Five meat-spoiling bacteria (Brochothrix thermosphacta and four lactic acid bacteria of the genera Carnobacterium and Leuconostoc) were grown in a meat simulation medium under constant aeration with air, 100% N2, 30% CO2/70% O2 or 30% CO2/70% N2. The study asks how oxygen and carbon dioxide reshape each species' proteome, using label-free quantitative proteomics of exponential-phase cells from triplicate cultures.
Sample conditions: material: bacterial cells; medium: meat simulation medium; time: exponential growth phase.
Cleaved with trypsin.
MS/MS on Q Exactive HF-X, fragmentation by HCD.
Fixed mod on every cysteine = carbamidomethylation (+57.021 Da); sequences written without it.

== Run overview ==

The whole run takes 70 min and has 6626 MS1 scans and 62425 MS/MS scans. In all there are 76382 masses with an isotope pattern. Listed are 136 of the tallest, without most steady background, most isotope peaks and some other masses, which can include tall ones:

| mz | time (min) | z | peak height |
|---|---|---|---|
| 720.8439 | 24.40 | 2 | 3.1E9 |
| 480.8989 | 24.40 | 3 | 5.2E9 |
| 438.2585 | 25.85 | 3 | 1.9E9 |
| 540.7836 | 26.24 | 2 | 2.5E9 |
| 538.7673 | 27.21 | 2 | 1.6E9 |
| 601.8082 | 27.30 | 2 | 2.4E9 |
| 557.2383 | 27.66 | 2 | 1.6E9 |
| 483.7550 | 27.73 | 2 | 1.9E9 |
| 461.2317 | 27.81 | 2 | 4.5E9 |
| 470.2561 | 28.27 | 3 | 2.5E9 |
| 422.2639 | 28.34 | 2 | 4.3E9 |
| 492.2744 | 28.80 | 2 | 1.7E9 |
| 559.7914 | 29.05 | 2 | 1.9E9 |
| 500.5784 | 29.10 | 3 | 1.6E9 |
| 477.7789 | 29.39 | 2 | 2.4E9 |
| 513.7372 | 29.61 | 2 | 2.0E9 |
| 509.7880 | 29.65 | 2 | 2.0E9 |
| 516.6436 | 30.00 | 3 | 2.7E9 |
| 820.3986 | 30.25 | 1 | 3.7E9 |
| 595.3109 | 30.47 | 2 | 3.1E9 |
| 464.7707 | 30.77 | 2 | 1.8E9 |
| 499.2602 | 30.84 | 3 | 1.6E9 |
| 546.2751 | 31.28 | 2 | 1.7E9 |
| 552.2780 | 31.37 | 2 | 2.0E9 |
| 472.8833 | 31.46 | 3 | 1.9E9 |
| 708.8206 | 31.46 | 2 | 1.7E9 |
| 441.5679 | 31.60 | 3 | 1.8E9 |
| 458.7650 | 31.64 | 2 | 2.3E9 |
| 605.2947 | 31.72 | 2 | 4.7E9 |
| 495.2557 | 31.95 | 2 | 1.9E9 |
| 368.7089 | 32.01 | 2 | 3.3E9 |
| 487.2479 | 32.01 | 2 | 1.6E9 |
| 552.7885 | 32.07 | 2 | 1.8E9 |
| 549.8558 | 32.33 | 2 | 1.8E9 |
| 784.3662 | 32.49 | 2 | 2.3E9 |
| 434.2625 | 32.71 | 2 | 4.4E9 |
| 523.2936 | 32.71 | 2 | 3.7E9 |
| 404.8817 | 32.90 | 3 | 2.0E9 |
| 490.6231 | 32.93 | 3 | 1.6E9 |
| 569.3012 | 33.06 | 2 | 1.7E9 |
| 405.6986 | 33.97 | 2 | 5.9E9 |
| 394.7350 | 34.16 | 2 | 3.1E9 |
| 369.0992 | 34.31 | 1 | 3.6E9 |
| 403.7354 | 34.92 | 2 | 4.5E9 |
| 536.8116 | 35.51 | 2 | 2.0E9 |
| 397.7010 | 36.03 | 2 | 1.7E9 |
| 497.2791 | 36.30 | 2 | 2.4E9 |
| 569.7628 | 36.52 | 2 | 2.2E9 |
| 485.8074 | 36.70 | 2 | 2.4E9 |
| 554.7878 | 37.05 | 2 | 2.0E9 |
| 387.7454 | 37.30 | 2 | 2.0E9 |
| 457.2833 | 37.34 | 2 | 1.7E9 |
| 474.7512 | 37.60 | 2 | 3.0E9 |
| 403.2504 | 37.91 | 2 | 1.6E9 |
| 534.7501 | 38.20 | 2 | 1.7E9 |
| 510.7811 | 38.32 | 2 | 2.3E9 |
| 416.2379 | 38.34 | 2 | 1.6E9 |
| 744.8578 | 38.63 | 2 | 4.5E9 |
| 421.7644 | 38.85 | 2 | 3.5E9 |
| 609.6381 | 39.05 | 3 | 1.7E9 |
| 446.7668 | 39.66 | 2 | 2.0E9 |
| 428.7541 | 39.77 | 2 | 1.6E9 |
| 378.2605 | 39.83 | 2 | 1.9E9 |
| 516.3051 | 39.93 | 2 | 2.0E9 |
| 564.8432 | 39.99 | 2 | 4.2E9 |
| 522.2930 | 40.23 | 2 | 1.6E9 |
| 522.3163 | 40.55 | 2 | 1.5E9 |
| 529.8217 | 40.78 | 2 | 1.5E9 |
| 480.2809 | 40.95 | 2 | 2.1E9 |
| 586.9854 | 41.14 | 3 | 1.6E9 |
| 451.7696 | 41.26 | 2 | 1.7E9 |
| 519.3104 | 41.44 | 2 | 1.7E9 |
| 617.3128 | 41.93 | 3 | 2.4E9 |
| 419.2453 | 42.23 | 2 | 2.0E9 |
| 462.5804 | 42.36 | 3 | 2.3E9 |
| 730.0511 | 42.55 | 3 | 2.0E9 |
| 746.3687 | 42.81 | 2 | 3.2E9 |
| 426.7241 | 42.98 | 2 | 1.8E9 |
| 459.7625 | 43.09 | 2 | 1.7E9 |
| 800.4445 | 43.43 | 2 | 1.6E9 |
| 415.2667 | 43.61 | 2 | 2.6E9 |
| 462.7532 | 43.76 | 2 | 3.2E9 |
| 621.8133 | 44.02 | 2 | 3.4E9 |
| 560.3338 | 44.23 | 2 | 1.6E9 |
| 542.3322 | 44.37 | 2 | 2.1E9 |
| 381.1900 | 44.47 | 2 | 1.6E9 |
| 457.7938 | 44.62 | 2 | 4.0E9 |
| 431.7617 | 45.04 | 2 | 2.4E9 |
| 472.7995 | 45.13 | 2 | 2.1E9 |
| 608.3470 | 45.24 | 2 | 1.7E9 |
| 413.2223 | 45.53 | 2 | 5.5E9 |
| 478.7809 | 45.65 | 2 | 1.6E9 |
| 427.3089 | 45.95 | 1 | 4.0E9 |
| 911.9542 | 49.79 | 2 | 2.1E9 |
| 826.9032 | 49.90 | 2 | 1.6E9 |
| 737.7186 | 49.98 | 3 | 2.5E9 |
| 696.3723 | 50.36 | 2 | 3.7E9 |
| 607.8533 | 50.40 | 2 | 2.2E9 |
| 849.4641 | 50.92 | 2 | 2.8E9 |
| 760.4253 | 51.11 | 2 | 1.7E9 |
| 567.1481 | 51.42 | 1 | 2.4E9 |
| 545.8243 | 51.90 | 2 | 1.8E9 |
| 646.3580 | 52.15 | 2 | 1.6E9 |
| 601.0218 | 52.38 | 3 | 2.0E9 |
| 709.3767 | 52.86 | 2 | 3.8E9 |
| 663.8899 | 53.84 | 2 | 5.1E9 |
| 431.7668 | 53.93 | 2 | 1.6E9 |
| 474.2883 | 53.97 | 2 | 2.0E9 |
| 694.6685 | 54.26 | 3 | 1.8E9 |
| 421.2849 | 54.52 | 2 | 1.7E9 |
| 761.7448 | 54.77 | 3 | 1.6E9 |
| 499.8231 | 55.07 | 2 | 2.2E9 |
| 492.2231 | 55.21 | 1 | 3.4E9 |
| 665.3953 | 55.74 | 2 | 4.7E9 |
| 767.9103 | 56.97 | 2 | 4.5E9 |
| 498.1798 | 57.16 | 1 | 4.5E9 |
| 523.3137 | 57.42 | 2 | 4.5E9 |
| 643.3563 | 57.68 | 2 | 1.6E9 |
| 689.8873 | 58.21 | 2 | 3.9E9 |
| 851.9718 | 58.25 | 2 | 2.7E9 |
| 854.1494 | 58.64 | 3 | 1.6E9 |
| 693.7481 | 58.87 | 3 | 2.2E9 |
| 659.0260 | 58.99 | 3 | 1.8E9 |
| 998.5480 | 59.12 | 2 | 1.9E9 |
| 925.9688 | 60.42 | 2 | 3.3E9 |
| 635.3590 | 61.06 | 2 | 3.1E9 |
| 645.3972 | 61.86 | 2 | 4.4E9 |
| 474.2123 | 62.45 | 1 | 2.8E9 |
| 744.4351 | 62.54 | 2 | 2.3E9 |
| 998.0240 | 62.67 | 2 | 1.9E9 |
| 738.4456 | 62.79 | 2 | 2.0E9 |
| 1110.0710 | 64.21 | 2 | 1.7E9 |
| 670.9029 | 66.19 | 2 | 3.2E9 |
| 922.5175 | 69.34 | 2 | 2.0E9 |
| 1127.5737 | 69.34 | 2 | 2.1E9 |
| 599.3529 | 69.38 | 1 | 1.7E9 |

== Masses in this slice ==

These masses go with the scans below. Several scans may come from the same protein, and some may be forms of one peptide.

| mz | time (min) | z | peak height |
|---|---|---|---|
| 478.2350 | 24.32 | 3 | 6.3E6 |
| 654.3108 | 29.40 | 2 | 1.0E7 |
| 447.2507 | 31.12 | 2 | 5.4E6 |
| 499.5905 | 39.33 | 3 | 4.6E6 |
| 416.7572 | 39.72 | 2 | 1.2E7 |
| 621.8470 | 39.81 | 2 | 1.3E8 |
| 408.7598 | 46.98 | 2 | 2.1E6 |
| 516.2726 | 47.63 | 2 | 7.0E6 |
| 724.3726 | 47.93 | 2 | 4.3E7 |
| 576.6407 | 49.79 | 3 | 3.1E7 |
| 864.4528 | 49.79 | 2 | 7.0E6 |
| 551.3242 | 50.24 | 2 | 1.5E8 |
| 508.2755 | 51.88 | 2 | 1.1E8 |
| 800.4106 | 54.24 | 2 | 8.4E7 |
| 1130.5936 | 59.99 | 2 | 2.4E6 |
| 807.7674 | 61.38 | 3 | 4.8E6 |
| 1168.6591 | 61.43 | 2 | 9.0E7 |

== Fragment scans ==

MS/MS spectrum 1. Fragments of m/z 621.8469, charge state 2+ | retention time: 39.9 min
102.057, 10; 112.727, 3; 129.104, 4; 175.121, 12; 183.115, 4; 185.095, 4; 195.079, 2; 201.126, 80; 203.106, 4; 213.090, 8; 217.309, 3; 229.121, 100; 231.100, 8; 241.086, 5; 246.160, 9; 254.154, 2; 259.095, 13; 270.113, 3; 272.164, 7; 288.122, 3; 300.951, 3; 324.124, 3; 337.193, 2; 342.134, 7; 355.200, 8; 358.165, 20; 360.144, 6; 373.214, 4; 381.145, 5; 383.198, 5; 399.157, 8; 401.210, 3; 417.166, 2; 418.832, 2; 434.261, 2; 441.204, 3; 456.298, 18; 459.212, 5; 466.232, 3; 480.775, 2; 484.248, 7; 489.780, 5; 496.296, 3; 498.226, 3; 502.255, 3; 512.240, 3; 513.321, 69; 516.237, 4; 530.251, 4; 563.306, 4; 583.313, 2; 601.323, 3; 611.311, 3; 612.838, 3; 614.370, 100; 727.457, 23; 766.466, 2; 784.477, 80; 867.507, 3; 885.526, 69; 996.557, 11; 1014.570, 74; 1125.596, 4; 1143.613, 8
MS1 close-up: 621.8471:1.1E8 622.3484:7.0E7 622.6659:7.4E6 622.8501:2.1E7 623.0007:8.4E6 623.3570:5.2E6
Top hit: VEETGLTGPIAR - 0.99
Peak annotations: 102.057 imm(E), 175.121 y1, 201.126 a2, 203.106 int ET-28, 213.090 int ET-18, 229.121 b2, 231.100 int ET, 241.086 int EE-18, 246.160 y2, 254.154 int TGL-18, 259.095 int EE, 270.113 int ETG-18, 272.164 int TGL, 288.122 int ETG, 342.134 int EET-18, 358.165 b3, 360.144 int EET, 373.214 int TGLT, 401.210 int ETGL, 417.166 int EETG, 434.261 y9-18^2, 441.204 b4-18, 456.298 y4, 459.212 b4, 496.296 y5-17, 498.226 b5-18, 513.321 y5, 516.237 b5, 563.306 y11-18^2, 611.311 b6-18, 612.838 prec-18^2, 614.370 y6, 727.457 y7, 766.466 y8-18, 784.477 y8, 867.507 y9-18, 885.526 y9, 996.557 y10-18, 1014.570 y10, 1125.596 y11-18, 1143.613 y11

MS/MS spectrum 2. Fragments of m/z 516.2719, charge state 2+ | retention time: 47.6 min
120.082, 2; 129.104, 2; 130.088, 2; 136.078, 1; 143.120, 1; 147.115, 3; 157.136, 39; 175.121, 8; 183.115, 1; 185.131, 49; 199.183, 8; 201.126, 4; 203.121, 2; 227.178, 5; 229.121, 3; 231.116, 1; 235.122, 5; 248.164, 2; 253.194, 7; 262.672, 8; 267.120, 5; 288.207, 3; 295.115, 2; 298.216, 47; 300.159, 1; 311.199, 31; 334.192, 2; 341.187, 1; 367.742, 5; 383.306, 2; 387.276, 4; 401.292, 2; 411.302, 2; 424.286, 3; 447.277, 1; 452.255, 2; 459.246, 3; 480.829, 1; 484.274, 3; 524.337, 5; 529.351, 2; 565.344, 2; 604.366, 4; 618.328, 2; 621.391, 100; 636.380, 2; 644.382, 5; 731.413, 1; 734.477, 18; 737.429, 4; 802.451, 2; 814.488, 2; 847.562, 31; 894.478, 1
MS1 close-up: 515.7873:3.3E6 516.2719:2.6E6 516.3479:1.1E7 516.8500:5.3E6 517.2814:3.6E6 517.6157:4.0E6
Top hit: M(ox)FTALGFTK - 0.90
Peak annotations: 120.082 imm(F), 129.104 y1-18, 130.088 y1-17, 147.115 y1, 231.116 b2-64, 248.164 y2, 267.120 a2, 295.115 b2, 452.255 y4, 484.274 prec-64^2, 565.344 y5, 636.380 y6, 737.429 y7
Probable co-eluting peptide: ESGLDQLIR/2 at m/z 515.79, with 175.121 y1, 288.207 y2, 401.292 y3, 529.351 y4, 644.382 y5, 814.488 y7

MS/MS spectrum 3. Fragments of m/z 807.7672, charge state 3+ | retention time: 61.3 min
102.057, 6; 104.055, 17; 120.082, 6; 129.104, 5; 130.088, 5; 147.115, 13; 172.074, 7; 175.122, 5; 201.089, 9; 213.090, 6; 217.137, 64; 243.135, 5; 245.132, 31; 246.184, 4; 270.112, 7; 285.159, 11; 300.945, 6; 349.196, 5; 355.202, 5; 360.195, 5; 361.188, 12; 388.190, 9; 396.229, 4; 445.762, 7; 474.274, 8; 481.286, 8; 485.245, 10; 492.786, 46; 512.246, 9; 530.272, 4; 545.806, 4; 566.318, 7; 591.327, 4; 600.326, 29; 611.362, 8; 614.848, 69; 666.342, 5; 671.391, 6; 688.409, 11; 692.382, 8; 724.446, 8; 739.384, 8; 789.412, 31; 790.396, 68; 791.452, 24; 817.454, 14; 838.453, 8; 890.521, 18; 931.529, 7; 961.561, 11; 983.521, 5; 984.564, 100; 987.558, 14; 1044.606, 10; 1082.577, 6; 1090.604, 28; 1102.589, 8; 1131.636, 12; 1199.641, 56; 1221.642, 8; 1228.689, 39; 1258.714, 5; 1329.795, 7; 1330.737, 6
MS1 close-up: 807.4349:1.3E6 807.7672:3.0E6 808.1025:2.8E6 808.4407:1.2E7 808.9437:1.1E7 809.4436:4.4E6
Top hit: LAHLEQVVAEMPDGLETIIGER as its M+1 isotope - 0.99
Peak annotations: 102.057 imm(E), 104.055 imm(M), 175.122 y1, 270.112 int PDG, 361.188 y3, 396.229 b7^2, 445.762 b8^2, 474.274 y4, 481.286 b9^2, 512.246 int PDGLE, 545.806 b10^2, 600.326 y11^2, 688.409 y6, 692.382 b6, 791.452 b7, 817.454 y7, 890.521 b8, 961.561 b9, 987.558 y9, 1090.604 b10, 1102.589 y10, 1199.641 y11, 1221.642 b11

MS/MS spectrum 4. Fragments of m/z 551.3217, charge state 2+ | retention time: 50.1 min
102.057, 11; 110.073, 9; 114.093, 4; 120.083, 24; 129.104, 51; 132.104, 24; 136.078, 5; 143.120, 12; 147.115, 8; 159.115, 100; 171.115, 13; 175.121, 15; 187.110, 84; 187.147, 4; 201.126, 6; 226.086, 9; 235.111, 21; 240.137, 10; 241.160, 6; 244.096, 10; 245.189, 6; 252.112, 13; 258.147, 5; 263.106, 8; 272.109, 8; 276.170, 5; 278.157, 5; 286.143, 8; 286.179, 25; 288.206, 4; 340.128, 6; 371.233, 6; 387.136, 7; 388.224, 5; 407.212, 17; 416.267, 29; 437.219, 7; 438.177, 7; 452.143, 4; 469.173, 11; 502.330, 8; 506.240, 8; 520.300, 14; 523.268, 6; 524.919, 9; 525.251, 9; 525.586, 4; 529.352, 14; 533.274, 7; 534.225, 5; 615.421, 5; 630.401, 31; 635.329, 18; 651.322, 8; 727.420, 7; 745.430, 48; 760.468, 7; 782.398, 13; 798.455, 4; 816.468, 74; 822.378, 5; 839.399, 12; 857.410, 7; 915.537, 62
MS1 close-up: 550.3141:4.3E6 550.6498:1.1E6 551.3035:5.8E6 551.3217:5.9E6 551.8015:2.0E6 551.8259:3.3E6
Top hit: SVVADTLGALR - 0.90
Peak annotations: 143.120 int VA-28, 159.115 a2, 171.115 int VA, 175.121 y1, 187.110 b2, 286.143 int VAD, 286.179 b3, 288.206 y2, 416.267 y4, 529.352 y5, 630.401 y6, 727.420 y7-18, 745.430 y7, 798.455 y8-18, 816.468 y8, 915.537 y9

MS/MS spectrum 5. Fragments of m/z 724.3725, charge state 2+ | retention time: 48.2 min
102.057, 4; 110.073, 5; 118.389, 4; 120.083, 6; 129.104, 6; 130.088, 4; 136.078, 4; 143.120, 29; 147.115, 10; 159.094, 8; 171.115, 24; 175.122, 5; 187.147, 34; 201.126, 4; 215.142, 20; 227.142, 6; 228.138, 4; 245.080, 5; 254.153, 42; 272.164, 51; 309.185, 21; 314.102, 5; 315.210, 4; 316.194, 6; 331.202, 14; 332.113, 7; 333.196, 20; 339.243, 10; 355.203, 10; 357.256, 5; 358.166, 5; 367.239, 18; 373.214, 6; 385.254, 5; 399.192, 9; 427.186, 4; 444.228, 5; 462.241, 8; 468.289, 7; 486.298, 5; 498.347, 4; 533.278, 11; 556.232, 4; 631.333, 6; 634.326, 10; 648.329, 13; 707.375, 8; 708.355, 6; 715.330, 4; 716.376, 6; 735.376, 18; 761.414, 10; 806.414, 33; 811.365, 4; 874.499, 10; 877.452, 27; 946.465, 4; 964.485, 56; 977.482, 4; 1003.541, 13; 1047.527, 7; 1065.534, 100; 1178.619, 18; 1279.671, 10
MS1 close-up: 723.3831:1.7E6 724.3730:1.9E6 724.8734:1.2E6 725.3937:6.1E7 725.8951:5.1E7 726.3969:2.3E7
Top hit: ESDIELLTTDPSK - 0.90
Peak annotations: 102.057 a1, 129.104 y1-18, 130.088 y1-17, 147.115 y1, 314.102 b3-18, 331.202 y3, 332.113 b3, 427.186 b4-18, 556.232 b5-18, 648.329 y6, 761.414 y7, 874.499 y8, 1003.541 y9

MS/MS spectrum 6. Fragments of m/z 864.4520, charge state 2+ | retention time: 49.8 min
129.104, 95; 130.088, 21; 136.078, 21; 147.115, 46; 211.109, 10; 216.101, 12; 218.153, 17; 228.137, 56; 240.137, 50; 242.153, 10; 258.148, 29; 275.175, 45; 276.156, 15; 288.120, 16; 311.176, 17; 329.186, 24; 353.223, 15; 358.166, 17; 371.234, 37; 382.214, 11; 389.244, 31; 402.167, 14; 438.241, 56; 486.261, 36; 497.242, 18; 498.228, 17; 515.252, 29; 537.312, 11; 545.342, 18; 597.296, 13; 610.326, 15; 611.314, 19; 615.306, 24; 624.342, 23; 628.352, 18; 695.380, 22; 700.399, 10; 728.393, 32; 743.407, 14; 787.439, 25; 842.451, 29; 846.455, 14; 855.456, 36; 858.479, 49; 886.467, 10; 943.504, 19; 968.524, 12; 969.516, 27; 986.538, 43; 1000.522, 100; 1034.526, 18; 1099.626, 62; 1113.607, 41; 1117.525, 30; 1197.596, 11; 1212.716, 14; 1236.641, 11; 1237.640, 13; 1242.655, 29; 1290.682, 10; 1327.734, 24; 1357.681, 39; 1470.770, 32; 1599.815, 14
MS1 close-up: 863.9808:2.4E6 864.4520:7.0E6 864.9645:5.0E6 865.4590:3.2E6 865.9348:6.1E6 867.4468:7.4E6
Top hit: KEIDELGTFASVYGAK - 0.90
Peak annotations: 129.104 y1-18, 130.088 y1-17, 136.078 imm(Y), 147.115 y1, 218.153 y2, 240.137 b2-18, 258.148 b2, 275.175 y3, 353.223 b3-18, 358.166 int EID, 371.234 b3, 438.241 y4, 486.261 b4, 537.312 y5, 597.296 b5-18, 615.306 b5, 624.342 y6, 695.380 y7, 700.399 a6, 728.393 b6, 842.451 y8, 855.456 prec-18^2, 886.467 b8, 943.504 y9, 1000.522 y10, 1113.607 y11, 1242.655 y12, 1290.682 b12, 1357.681 y13, 1470.770 y14, 1599.815 y15

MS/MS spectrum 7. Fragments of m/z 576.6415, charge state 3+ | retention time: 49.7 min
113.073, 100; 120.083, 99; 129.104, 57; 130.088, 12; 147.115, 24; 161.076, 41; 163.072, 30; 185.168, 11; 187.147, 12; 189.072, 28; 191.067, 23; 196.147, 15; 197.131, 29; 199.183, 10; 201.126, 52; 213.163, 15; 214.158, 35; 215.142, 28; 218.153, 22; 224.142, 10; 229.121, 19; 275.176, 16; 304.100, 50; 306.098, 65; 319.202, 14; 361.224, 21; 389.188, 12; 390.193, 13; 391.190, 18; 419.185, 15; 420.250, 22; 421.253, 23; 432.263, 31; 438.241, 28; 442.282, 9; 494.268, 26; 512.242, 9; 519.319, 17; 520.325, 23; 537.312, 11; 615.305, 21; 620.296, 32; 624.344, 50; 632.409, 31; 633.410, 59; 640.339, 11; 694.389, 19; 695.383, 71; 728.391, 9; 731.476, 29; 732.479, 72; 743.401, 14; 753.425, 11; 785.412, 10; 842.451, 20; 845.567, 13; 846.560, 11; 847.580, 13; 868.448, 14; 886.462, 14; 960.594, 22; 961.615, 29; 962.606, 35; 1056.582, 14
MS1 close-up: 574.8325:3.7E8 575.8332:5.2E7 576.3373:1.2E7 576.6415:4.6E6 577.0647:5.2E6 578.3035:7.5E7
The same neutral mass as scan 6, in a different charge state and at about the same time. Recurring here: that scan's y1, y2, y3, y4, y5, y6, y7 and y8.
Top hit: KEIDELGTFASVYGAK - 0.99
Peak annotations: 120.083 imm(F), 129.104 y1-18, 130.088 y1-17, 147.115 y1, 201.126 y2-17, 218.153 y2, 275.176 y3, 438.241 y4, 537.312 y5, 615.305 b5, 624.344 y6, 695.383 y7, 728.391 b6, 785.412 b7, 842.451 y8, 868.448 b8-18, 886.462 b8

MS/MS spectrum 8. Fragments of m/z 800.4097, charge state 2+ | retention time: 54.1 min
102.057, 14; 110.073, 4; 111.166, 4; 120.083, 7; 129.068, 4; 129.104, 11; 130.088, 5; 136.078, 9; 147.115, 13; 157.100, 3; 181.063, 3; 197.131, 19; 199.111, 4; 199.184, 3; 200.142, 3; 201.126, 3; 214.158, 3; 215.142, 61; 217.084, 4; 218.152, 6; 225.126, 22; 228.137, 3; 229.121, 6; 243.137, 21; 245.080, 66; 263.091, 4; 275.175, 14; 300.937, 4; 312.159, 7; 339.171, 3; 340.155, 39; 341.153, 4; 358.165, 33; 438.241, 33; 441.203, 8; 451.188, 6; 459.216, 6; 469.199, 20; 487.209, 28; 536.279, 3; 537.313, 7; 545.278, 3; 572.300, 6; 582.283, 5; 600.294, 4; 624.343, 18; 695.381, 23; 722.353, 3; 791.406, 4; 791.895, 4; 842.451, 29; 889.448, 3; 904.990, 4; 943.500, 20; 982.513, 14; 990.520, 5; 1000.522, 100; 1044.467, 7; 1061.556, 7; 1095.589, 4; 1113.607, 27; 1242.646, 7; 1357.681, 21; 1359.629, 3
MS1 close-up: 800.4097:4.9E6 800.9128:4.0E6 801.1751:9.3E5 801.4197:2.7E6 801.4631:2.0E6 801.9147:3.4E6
Relative to scan 6, this peptide measures about 128.08 Da lighter. Shared peaks include scan 6's y6, y7, y8, y9, y10, y11, y12 and y13. Shifted by that mass: scan 6's b5 to 487.209 (b4 here), b6 to 600.294 (b5 here).
Top hit: EIDELGTFASVYGAK - 0.99
Peak annotations: 102.057 a1, 120.083 imm(F), 129.068 int GA, 129.104 y1-18, 130.088 y1-17, 136.078 imm(Y), 147.115 y1, 200.142 y2-18, 201.126 y2-17, 215.142 a2, 217.084 int DE-28, 218.152 y2, 225.126 b2-18, 229.121 int ID, 243.137 b2, 245.080 int DE, 275.175 y3, 340.155 b3-18, 358.165 b3, 438.241 y4, 459.216 a4, 469.199 b4-18, 487.209 b4, 537.313 y5, 572.300 a5, 582.283 b5-18, 600.294 b5, 624.343 y6, 695.381 y7, 791.406 prec-18^2, 791.895 prec-17^2, 842.451 y8, 943.500 y9, 982.513 y10-18, 1000.522 y10, 1095.589 y11-18, 1113.607 y11, 1242.646 y12, 1357.681 y13

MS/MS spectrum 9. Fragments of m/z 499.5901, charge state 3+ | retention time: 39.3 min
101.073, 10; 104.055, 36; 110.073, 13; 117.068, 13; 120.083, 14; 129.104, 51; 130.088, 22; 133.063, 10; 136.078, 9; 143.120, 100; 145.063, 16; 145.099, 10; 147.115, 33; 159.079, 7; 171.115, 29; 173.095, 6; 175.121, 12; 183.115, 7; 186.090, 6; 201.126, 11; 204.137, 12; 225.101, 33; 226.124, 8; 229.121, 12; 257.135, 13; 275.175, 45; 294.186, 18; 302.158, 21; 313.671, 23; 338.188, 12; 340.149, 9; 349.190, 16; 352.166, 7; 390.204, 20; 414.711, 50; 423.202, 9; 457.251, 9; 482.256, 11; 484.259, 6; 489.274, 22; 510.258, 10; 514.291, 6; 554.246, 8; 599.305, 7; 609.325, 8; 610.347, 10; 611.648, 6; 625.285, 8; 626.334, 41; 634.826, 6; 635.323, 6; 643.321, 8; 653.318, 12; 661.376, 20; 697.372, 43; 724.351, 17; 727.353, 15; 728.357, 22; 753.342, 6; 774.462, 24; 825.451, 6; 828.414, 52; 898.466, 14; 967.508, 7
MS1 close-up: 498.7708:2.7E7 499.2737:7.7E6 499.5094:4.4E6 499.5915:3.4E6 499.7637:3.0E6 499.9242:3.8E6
Top hit: LDATEDEINHAIR - 0.90
Peak annotations: 110.073 imm(H), 175.121 y1, 201.126 a2, 229.121 b2, 484.259 y8^2, 599.305 y10^2, 610.347 y5, 634.826 y11^2, 635.323 y11^2 isotope, 653.318 b12-17^2, 967.508 y8

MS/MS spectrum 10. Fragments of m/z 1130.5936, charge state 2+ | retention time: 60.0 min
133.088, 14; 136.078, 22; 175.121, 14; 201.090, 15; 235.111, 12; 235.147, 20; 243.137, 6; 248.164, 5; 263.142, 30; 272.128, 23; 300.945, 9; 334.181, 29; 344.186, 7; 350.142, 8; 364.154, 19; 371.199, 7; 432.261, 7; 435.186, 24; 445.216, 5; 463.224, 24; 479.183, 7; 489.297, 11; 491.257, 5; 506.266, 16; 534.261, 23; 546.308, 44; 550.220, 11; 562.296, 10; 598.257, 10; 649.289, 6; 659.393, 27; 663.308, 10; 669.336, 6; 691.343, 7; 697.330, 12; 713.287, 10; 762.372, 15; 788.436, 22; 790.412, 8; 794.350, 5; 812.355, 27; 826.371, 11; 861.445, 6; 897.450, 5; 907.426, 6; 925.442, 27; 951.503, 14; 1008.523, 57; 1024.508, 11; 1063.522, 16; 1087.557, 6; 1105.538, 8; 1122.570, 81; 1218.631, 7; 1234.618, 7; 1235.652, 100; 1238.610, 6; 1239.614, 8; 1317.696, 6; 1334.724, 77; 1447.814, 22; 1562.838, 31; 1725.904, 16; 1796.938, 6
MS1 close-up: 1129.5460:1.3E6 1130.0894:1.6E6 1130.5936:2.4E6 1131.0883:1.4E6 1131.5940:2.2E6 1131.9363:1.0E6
Top hit: VYAEAYDIVLNGYELGGGSLR as its M+1 isotope - 0.90
Peak annotations: 136.078 imm(Y), 175.121 y1, 201.090 int AE, 235.111 int YA, 235.147 a2, 243.137 int EL, 263.142 b2, 272.128 int AEA, 334.181 b3, 350.142 int AYD, 364.154 int YAE, 432.261 y4, 445.216 b4-18, 463.224 b4, 479.183 int EAYD, 491.257 int YDIV, 506.266 a5, 534.261 b5, 546.308 y6, 659.393 y7, 669.336 a6, 697.330 b6, 788.436 y8, 794.350 b7-18, 812.355 b7, 897.450 a8, 907.426 b8-18, 925.442 b8, 951.503 y9, 1008.523 y10, 1024.508 b9, 1105.538 y11-17, 1122.570 y11, 1218.631 y12-17, 1234.618 b11-17, 1235.652 y12, 1317.696 y13-17, 1334.724 y13, 1447.814 y14, 1562.838 y15, 1725.904 y16, 1796.938 y17

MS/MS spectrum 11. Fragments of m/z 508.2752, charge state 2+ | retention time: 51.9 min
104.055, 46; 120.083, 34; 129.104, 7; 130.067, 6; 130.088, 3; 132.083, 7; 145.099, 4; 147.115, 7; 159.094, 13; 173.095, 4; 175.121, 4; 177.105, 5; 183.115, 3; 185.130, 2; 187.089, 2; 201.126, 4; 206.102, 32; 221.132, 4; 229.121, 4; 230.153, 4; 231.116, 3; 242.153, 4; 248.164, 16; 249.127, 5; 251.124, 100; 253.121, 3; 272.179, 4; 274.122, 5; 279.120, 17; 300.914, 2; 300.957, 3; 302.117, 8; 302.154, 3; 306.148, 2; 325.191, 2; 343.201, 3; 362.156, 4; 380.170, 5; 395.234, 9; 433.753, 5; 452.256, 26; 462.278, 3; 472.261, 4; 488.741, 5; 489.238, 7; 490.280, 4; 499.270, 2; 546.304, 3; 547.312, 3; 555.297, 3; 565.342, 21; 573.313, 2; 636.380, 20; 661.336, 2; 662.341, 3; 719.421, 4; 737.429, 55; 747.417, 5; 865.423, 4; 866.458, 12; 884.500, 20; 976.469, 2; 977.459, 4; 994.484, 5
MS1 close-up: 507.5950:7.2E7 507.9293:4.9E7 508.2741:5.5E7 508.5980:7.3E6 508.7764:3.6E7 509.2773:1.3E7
Against scan 2, this peptide measures about 15.99 Da lighter. Recurring here: that scan's y1, y2, y4, y5, y6 and y7. Shifted by that mass: that scan's b2 to 279.120.
Top hit: MFTALGFTK - 0.99
Peak annotations: 104.055 imm(M), 120.083 imm(F), 129.104 y1-18, 130.088 y1-17, 145.099 int TA-28, 147.115 y1, 173.095 int TA, 185.130 int AL, 221.132 int FT-28, 230.153 y2-18, 231.116 int FT-18, 242.153 int ALG, 248.164 y2, 249.127 int FT, 251.124 a2, 279.120 b2, 306.148 int GFT, 343.201 int TALG, 362.156 b3-18, 380.170 b3, 395.234 y3, 452.256 y4, 499.270 prec-18^2, 565.342 y5, 636.380 y6, 719.421 y7-18, 737.429 y7, 884.500 y8

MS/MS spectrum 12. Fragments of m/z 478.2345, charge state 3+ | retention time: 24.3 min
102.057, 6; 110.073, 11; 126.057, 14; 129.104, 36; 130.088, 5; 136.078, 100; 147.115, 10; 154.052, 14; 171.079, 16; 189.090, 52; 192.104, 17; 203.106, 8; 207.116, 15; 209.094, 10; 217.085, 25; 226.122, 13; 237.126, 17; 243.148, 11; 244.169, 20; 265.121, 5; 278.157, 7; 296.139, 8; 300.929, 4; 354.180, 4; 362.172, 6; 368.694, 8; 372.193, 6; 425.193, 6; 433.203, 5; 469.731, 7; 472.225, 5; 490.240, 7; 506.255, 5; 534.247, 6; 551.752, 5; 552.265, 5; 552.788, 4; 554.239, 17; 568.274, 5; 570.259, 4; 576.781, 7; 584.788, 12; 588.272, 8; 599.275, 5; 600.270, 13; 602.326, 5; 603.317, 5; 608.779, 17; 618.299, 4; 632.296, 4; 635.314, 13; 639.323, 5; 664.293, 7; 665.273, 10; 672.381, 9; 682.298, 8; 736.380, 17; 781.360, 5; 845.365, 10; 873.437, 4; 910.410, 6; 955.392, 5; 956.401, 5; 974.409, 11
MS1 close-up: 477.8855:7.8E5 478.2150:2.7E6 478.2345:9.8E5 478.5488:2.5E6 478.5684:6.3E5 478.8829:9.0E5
Top hit: YTSAHHPFTM(ox)PK - 0.99
Peak annotations: 110.073 imm(H), 129.104 y1-18, 130.088 y1-17, 136.078 imm(Y), 147.115 y1, 237.126 a2, 244.169 y2, 265.121 b2, 296.139 int SAH, 368.694 y6^2, 433.203 int SAHH, 472.225 prec-18^3, 552.788 y10-64^2, 584.788 y10^2, 603.317 y11-64^2, 635.314 y11^2, 639.323 y5, 672.381 y6-64, 736.380 y6, 873.437 y7
Probable co-eluting peptide: SENKEYQEM(ox)MK/3 at m/z 478.22, with 217.085 b2, 278.157 y2, 425.193 y3, 554.239 y4, 588.272 b5, 682.298 y5, 845.365 y6, 974.409 y7

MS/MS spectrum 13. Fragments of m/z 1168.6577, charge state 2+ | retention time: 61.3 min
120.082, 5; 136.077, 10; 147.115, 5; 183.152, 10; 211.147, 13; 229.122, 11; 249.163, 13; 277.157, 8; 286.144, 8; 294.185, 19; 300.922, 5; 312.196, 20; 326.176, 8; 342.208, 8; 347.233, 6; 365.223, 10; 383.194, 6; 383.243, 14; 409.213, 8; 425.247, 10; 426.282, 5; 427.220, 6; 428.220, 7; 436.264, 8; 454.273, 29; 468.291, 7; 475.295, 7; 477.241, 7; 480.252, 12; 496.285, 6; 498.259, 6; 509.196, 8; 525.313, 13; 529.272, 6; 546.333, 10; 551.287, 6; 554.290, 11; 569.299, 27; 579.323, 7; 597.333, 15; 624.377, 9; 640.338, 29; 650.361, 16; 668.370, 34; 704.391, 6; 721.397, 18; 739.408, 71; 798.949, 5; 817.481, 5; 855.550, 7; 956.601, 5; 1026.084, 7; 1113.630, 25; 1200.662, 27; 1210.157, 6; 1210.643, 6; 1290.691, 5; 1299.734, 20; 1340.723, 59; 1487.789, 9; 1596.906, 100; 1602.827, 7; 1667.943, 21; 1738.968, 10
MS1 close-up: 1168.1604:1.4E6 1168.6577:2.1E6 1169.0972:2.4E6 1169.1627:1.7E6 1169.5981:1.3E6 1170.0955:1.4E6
Top hit: AVDPLTAAPSIVSPAQLDELSIK as its M+1 isotope - 0.99
Peak annotations: 147.115 y1, 183.152 int PL-28, 211.147 int PL, 229.122 int LD, 286.144 b3, 294.185 int PLT-18, 312.196 int PLT, 326.176 int DPL, 347.233 y3, 383.194 b4, 425.247 int VDPL, 428.220 int AQLD, 454.273 int PLTAA, 468.291 a5, 496.285 b5, 579.323 b6-18, 597.333 b6, 668.370 b7, 704.391 y6, 721.397 b8-18, 739.408 b8, 798.949 y15^2, 817.481 y7, 1113.630 y10, 1200.662 y11, 1299.734 y12, 1596.906 y15, 1667.943 y16, 1738.968 y17

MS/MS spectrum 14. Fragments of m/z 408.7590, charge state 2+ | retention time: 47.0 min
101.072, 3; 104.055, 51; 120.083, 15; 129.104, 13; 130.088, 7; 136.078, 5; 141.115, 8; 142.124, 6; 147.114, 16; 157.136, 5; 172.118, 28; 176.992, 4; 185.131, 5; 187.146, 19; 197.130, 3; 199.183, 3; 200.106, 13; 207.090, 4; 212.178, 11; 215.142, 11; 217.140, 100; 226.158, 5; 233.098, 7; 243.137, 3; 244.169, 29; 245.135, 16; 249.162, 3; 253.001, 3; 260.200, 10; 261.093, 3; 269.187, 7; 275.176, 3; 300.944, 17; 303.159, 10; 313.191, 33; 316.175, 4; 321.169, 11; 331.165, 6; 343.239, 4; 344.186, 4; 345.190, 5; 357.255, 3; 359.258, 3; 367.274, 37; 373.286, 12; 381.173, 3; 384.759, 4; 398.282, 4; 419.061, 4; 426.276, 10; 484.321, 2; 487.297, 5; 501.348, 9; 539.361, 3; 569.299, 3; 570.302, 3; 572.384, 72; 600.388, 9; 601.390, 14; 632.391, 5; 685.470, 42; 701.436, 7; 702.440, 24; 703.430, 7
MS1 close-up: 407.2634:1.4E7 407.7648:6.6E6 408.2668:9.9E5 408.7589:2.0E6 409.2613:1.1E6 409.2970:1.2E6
Top hit: LAMLLAGK - 0.90
Peak annotations: 104.055 imm(M), 129.104 y1-18, 130.088 y1-17, 147.114 y1, 157.136 a2, 185.131 b2, 275.176 y3, 316.175 b3, 484.321 y5-17, 501.348 y5, 632.391 y6, 703.430 y7

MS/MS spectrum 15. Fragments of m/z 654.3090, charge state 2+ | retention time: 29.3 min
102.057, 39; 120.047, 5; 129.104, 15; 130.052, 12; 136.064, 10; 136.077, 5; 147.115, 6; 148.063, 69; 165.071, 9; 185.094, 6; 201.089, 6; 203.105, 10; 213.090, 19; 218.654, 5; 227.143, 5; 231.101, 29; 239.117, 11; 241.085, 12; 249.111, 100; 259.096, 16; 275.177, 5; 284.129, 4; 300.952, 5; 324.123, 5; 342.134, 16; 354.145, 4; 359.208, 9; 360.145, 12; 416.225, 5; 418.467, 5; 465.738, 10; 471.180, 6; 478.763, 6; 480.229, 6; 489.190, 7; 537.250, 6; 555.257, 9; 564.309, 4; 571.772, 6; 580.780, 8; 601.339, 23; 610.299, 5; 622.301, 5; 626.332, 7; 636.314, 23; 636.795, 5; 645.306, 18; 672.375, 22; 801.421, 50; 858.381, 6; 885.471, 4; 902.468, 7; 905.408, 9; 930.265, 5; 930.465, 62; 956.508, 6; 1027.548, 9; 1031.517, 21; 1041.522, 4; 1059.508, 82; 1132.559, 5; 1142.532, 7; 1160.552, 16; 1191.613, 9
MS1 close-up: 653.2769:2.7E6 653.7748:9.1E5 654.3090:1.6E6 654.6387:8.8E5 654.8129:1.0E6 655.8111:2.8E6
Top hit: TTRIEAEEETE - 0.99
Peak annotations: 102.057 imm(E), 130.052 y1-18, 148.063 y1, 185.094 b2-18, 201.089 int EA, 203.105 b2, 231.101 y2-18, 241.085 int EE-18, 249.111 y2, 259.096 int EE, 359.208 b3, 360.145 y3-18, 465.738 b8^2, 489.190 y4-18, 571.772 b10-18^2, 580.780 b10^2, 601.339 b5, 645.306 prec-18^2, 672.375 b6, 801.421 b7, 902.468 a8, 930.465 b8, 1031.517 a9, 1059.508 b9, 1132.559 a10, 1160.552 b10

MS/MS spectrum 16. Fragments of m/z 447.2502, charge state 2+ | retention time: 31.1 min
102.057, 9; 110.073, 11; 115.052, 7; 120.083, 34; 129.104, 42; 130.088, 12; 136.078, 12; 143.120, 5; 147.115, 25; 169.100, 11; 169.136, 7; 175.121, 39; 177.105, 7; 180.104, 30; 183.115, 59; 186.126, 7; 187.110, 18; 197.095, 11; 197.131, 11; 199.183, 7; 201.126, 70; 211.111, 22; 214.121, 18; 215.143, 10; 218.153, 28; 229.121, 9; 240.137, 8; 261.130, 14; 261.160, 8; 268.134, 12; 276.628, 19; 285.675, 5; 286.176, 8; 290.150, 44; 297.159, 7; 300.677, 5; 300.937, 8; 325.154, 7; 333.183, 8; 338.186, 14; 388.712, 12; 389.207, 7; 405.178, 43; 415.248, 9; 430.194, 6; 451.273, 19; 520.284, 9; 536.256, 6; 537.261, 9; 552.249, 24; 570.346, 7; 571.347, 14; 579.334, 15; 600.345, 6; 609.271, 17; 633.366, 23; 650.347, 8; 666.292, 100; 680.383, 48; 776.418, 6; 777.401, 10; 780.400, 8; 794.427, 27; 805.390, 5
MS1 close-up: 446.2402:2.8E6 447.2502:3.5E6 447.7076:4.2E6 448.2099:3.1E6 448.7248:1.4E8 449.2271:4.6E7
Top hit: VNTQIYR - 0.99
Peak annotations: 136.078 imm(Y), 175.121 y1, 186.126 a2, 197.095 b2-17, 214.121 b2, 297.159 b3-18, 338.186 y2, 388.712 y6-18^2, 389.207 y6-17^2, 451.273 y3, 579.334 y4, 680.383 y5, 776.418 y6-18, 777.401 y6-17, 794.427 y6

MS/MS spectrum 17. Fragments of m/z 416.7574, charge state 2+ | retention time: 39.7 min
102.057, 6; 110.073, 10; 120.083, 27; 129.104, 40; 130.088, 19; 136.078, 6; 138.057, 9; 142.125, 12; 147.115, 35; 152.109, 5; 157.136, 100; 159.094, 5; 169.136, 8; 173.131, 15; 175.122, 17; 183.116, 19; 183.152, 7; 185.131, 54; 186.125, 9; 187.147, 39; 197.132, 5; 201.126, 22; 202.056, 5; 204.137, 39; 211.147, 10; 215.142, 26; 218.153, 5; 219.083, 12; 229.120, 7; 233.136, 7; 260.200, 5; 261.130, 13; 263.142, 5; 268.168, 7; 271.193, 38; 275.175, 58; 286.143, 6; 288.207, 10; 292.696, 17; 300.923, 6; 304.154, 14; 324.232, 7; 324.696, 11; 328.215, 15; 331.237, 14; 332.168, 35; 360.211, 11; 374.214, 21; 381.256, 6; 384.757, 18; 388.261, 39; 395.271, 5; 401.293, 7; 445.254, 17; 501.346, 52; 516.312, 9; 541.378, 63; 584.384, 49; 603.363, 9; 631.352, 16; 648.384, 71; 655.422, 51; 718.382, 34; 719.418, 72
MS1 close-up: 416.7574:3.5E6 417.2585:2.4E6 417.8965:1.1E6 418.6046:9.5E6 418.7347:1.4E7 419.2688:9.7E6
Against scan 14, this peptide measures about 16.00 Da heavier. Recurring here: scan 14's b2, y1, y3 and y5. Moved by the same mass: scan 14's b3 to 332.168, y6 to 648.384, y7 to 719.418.
Top hit: LAM(ox)LLAGK - 0.99
Peak annotations: 129.104 y1-18, 130.088 y1-17, 147.115 y1, 157.136 a2, 185.131 b2, 186.125 y2-18, 204.137 y2, 219.083 int AM(ox), 233.136 int M(ox)L-28, 261.130 int M(ox)L, 268.168 b3-64, 275.175 y3, 292.696 y6-64^2, 324.696 y6^2, 328.215 y7-64^2, 332.168 b3, 360.211 y7^2, 374.214 int M(ox)LL, 381.256 b4-64, 384.757 prec-64^2, 388.261 y4, 445.254 b4, 501.346 y5, 584.384 y6-64, 631.352 y6-17, 648.384 y6, 655.422 y7-64, 719.418 y7

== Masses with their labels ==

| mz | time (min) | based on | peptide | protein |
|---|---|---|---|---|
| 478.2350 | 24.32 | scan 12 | YTSAHHPFTM(ox)PK | aspS |
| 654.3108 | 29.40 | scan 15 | TTRIEAEEETE | aspS |
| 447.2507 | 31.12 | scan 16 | VNTQIYR | Multidrug resistance ABC transporter ATP-binding and permease protein (A0AAW9JRP8) |
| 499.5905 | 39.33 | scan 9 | LDATEDEINHAIR | Multidrug resistance ABC transporter ATP-binding and permease protein (A0AAW9JRP8) |
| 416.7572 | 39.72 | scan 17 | LAM(ox)LLAGK | aspS |
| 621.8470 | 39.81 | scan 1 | VEETGLTGPIAR | aspS |
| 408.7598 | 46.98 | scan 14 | LAMLLAGK | aspS |
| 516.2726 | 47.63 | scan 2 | M(ox)FTALGFTK | aspS |
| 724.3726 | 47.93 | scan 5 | ESDIELLTTDPSK | aspS |
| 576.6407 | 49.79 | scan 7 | KEIDELGTFASVYGAK | aspS |
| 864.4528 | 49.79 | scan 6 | KEIDELGTFASVYGAK | aspS |
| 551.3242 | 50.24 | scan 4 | SVVADTLGALR | aspS |
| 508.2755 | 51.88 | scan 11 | MFTALGFTK | aspS |
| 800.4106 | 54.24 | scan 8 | EIDELGTFASVYGAK | aspS |
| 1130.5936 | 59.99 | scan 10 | VYAEAYDIVLNGYELGGGSLR as its M+1 isotope | aspS |
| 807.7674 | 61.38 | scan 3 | LAHLEQVVAEMPDGLETIIGER as its M+1 isotope | Multidrug resistance ABC transporter ATP-binding and permease protein (A0AAW9JRP8) |
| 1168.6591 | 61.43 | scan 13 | AVDPLTAAPSIVSPAQLDELSIK as its M+1 isotope | aspS |

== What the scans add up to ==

- Scans 1, 2, 4, 5, 6, 7, 8, 10, 11, 12, 13, 14, 15 and 17: 11 peptides of Aspartate--tRNA(Asp/Asn) ligase (aspS, A0AAW9K0X2). These scans cover residues 338-353, 360-371, 400-410, 445-490, 500-508, 539-546 and 561-594 of its 594 residues.
- Scans 3, 9 and 16: 3 peptides of Multidrug resistance ABC transporter ATP-binding and permease protein (RAK27_04810, A0AAW9JRP8). These scans cover residues 181-187 and 432-466 of its 571 residues.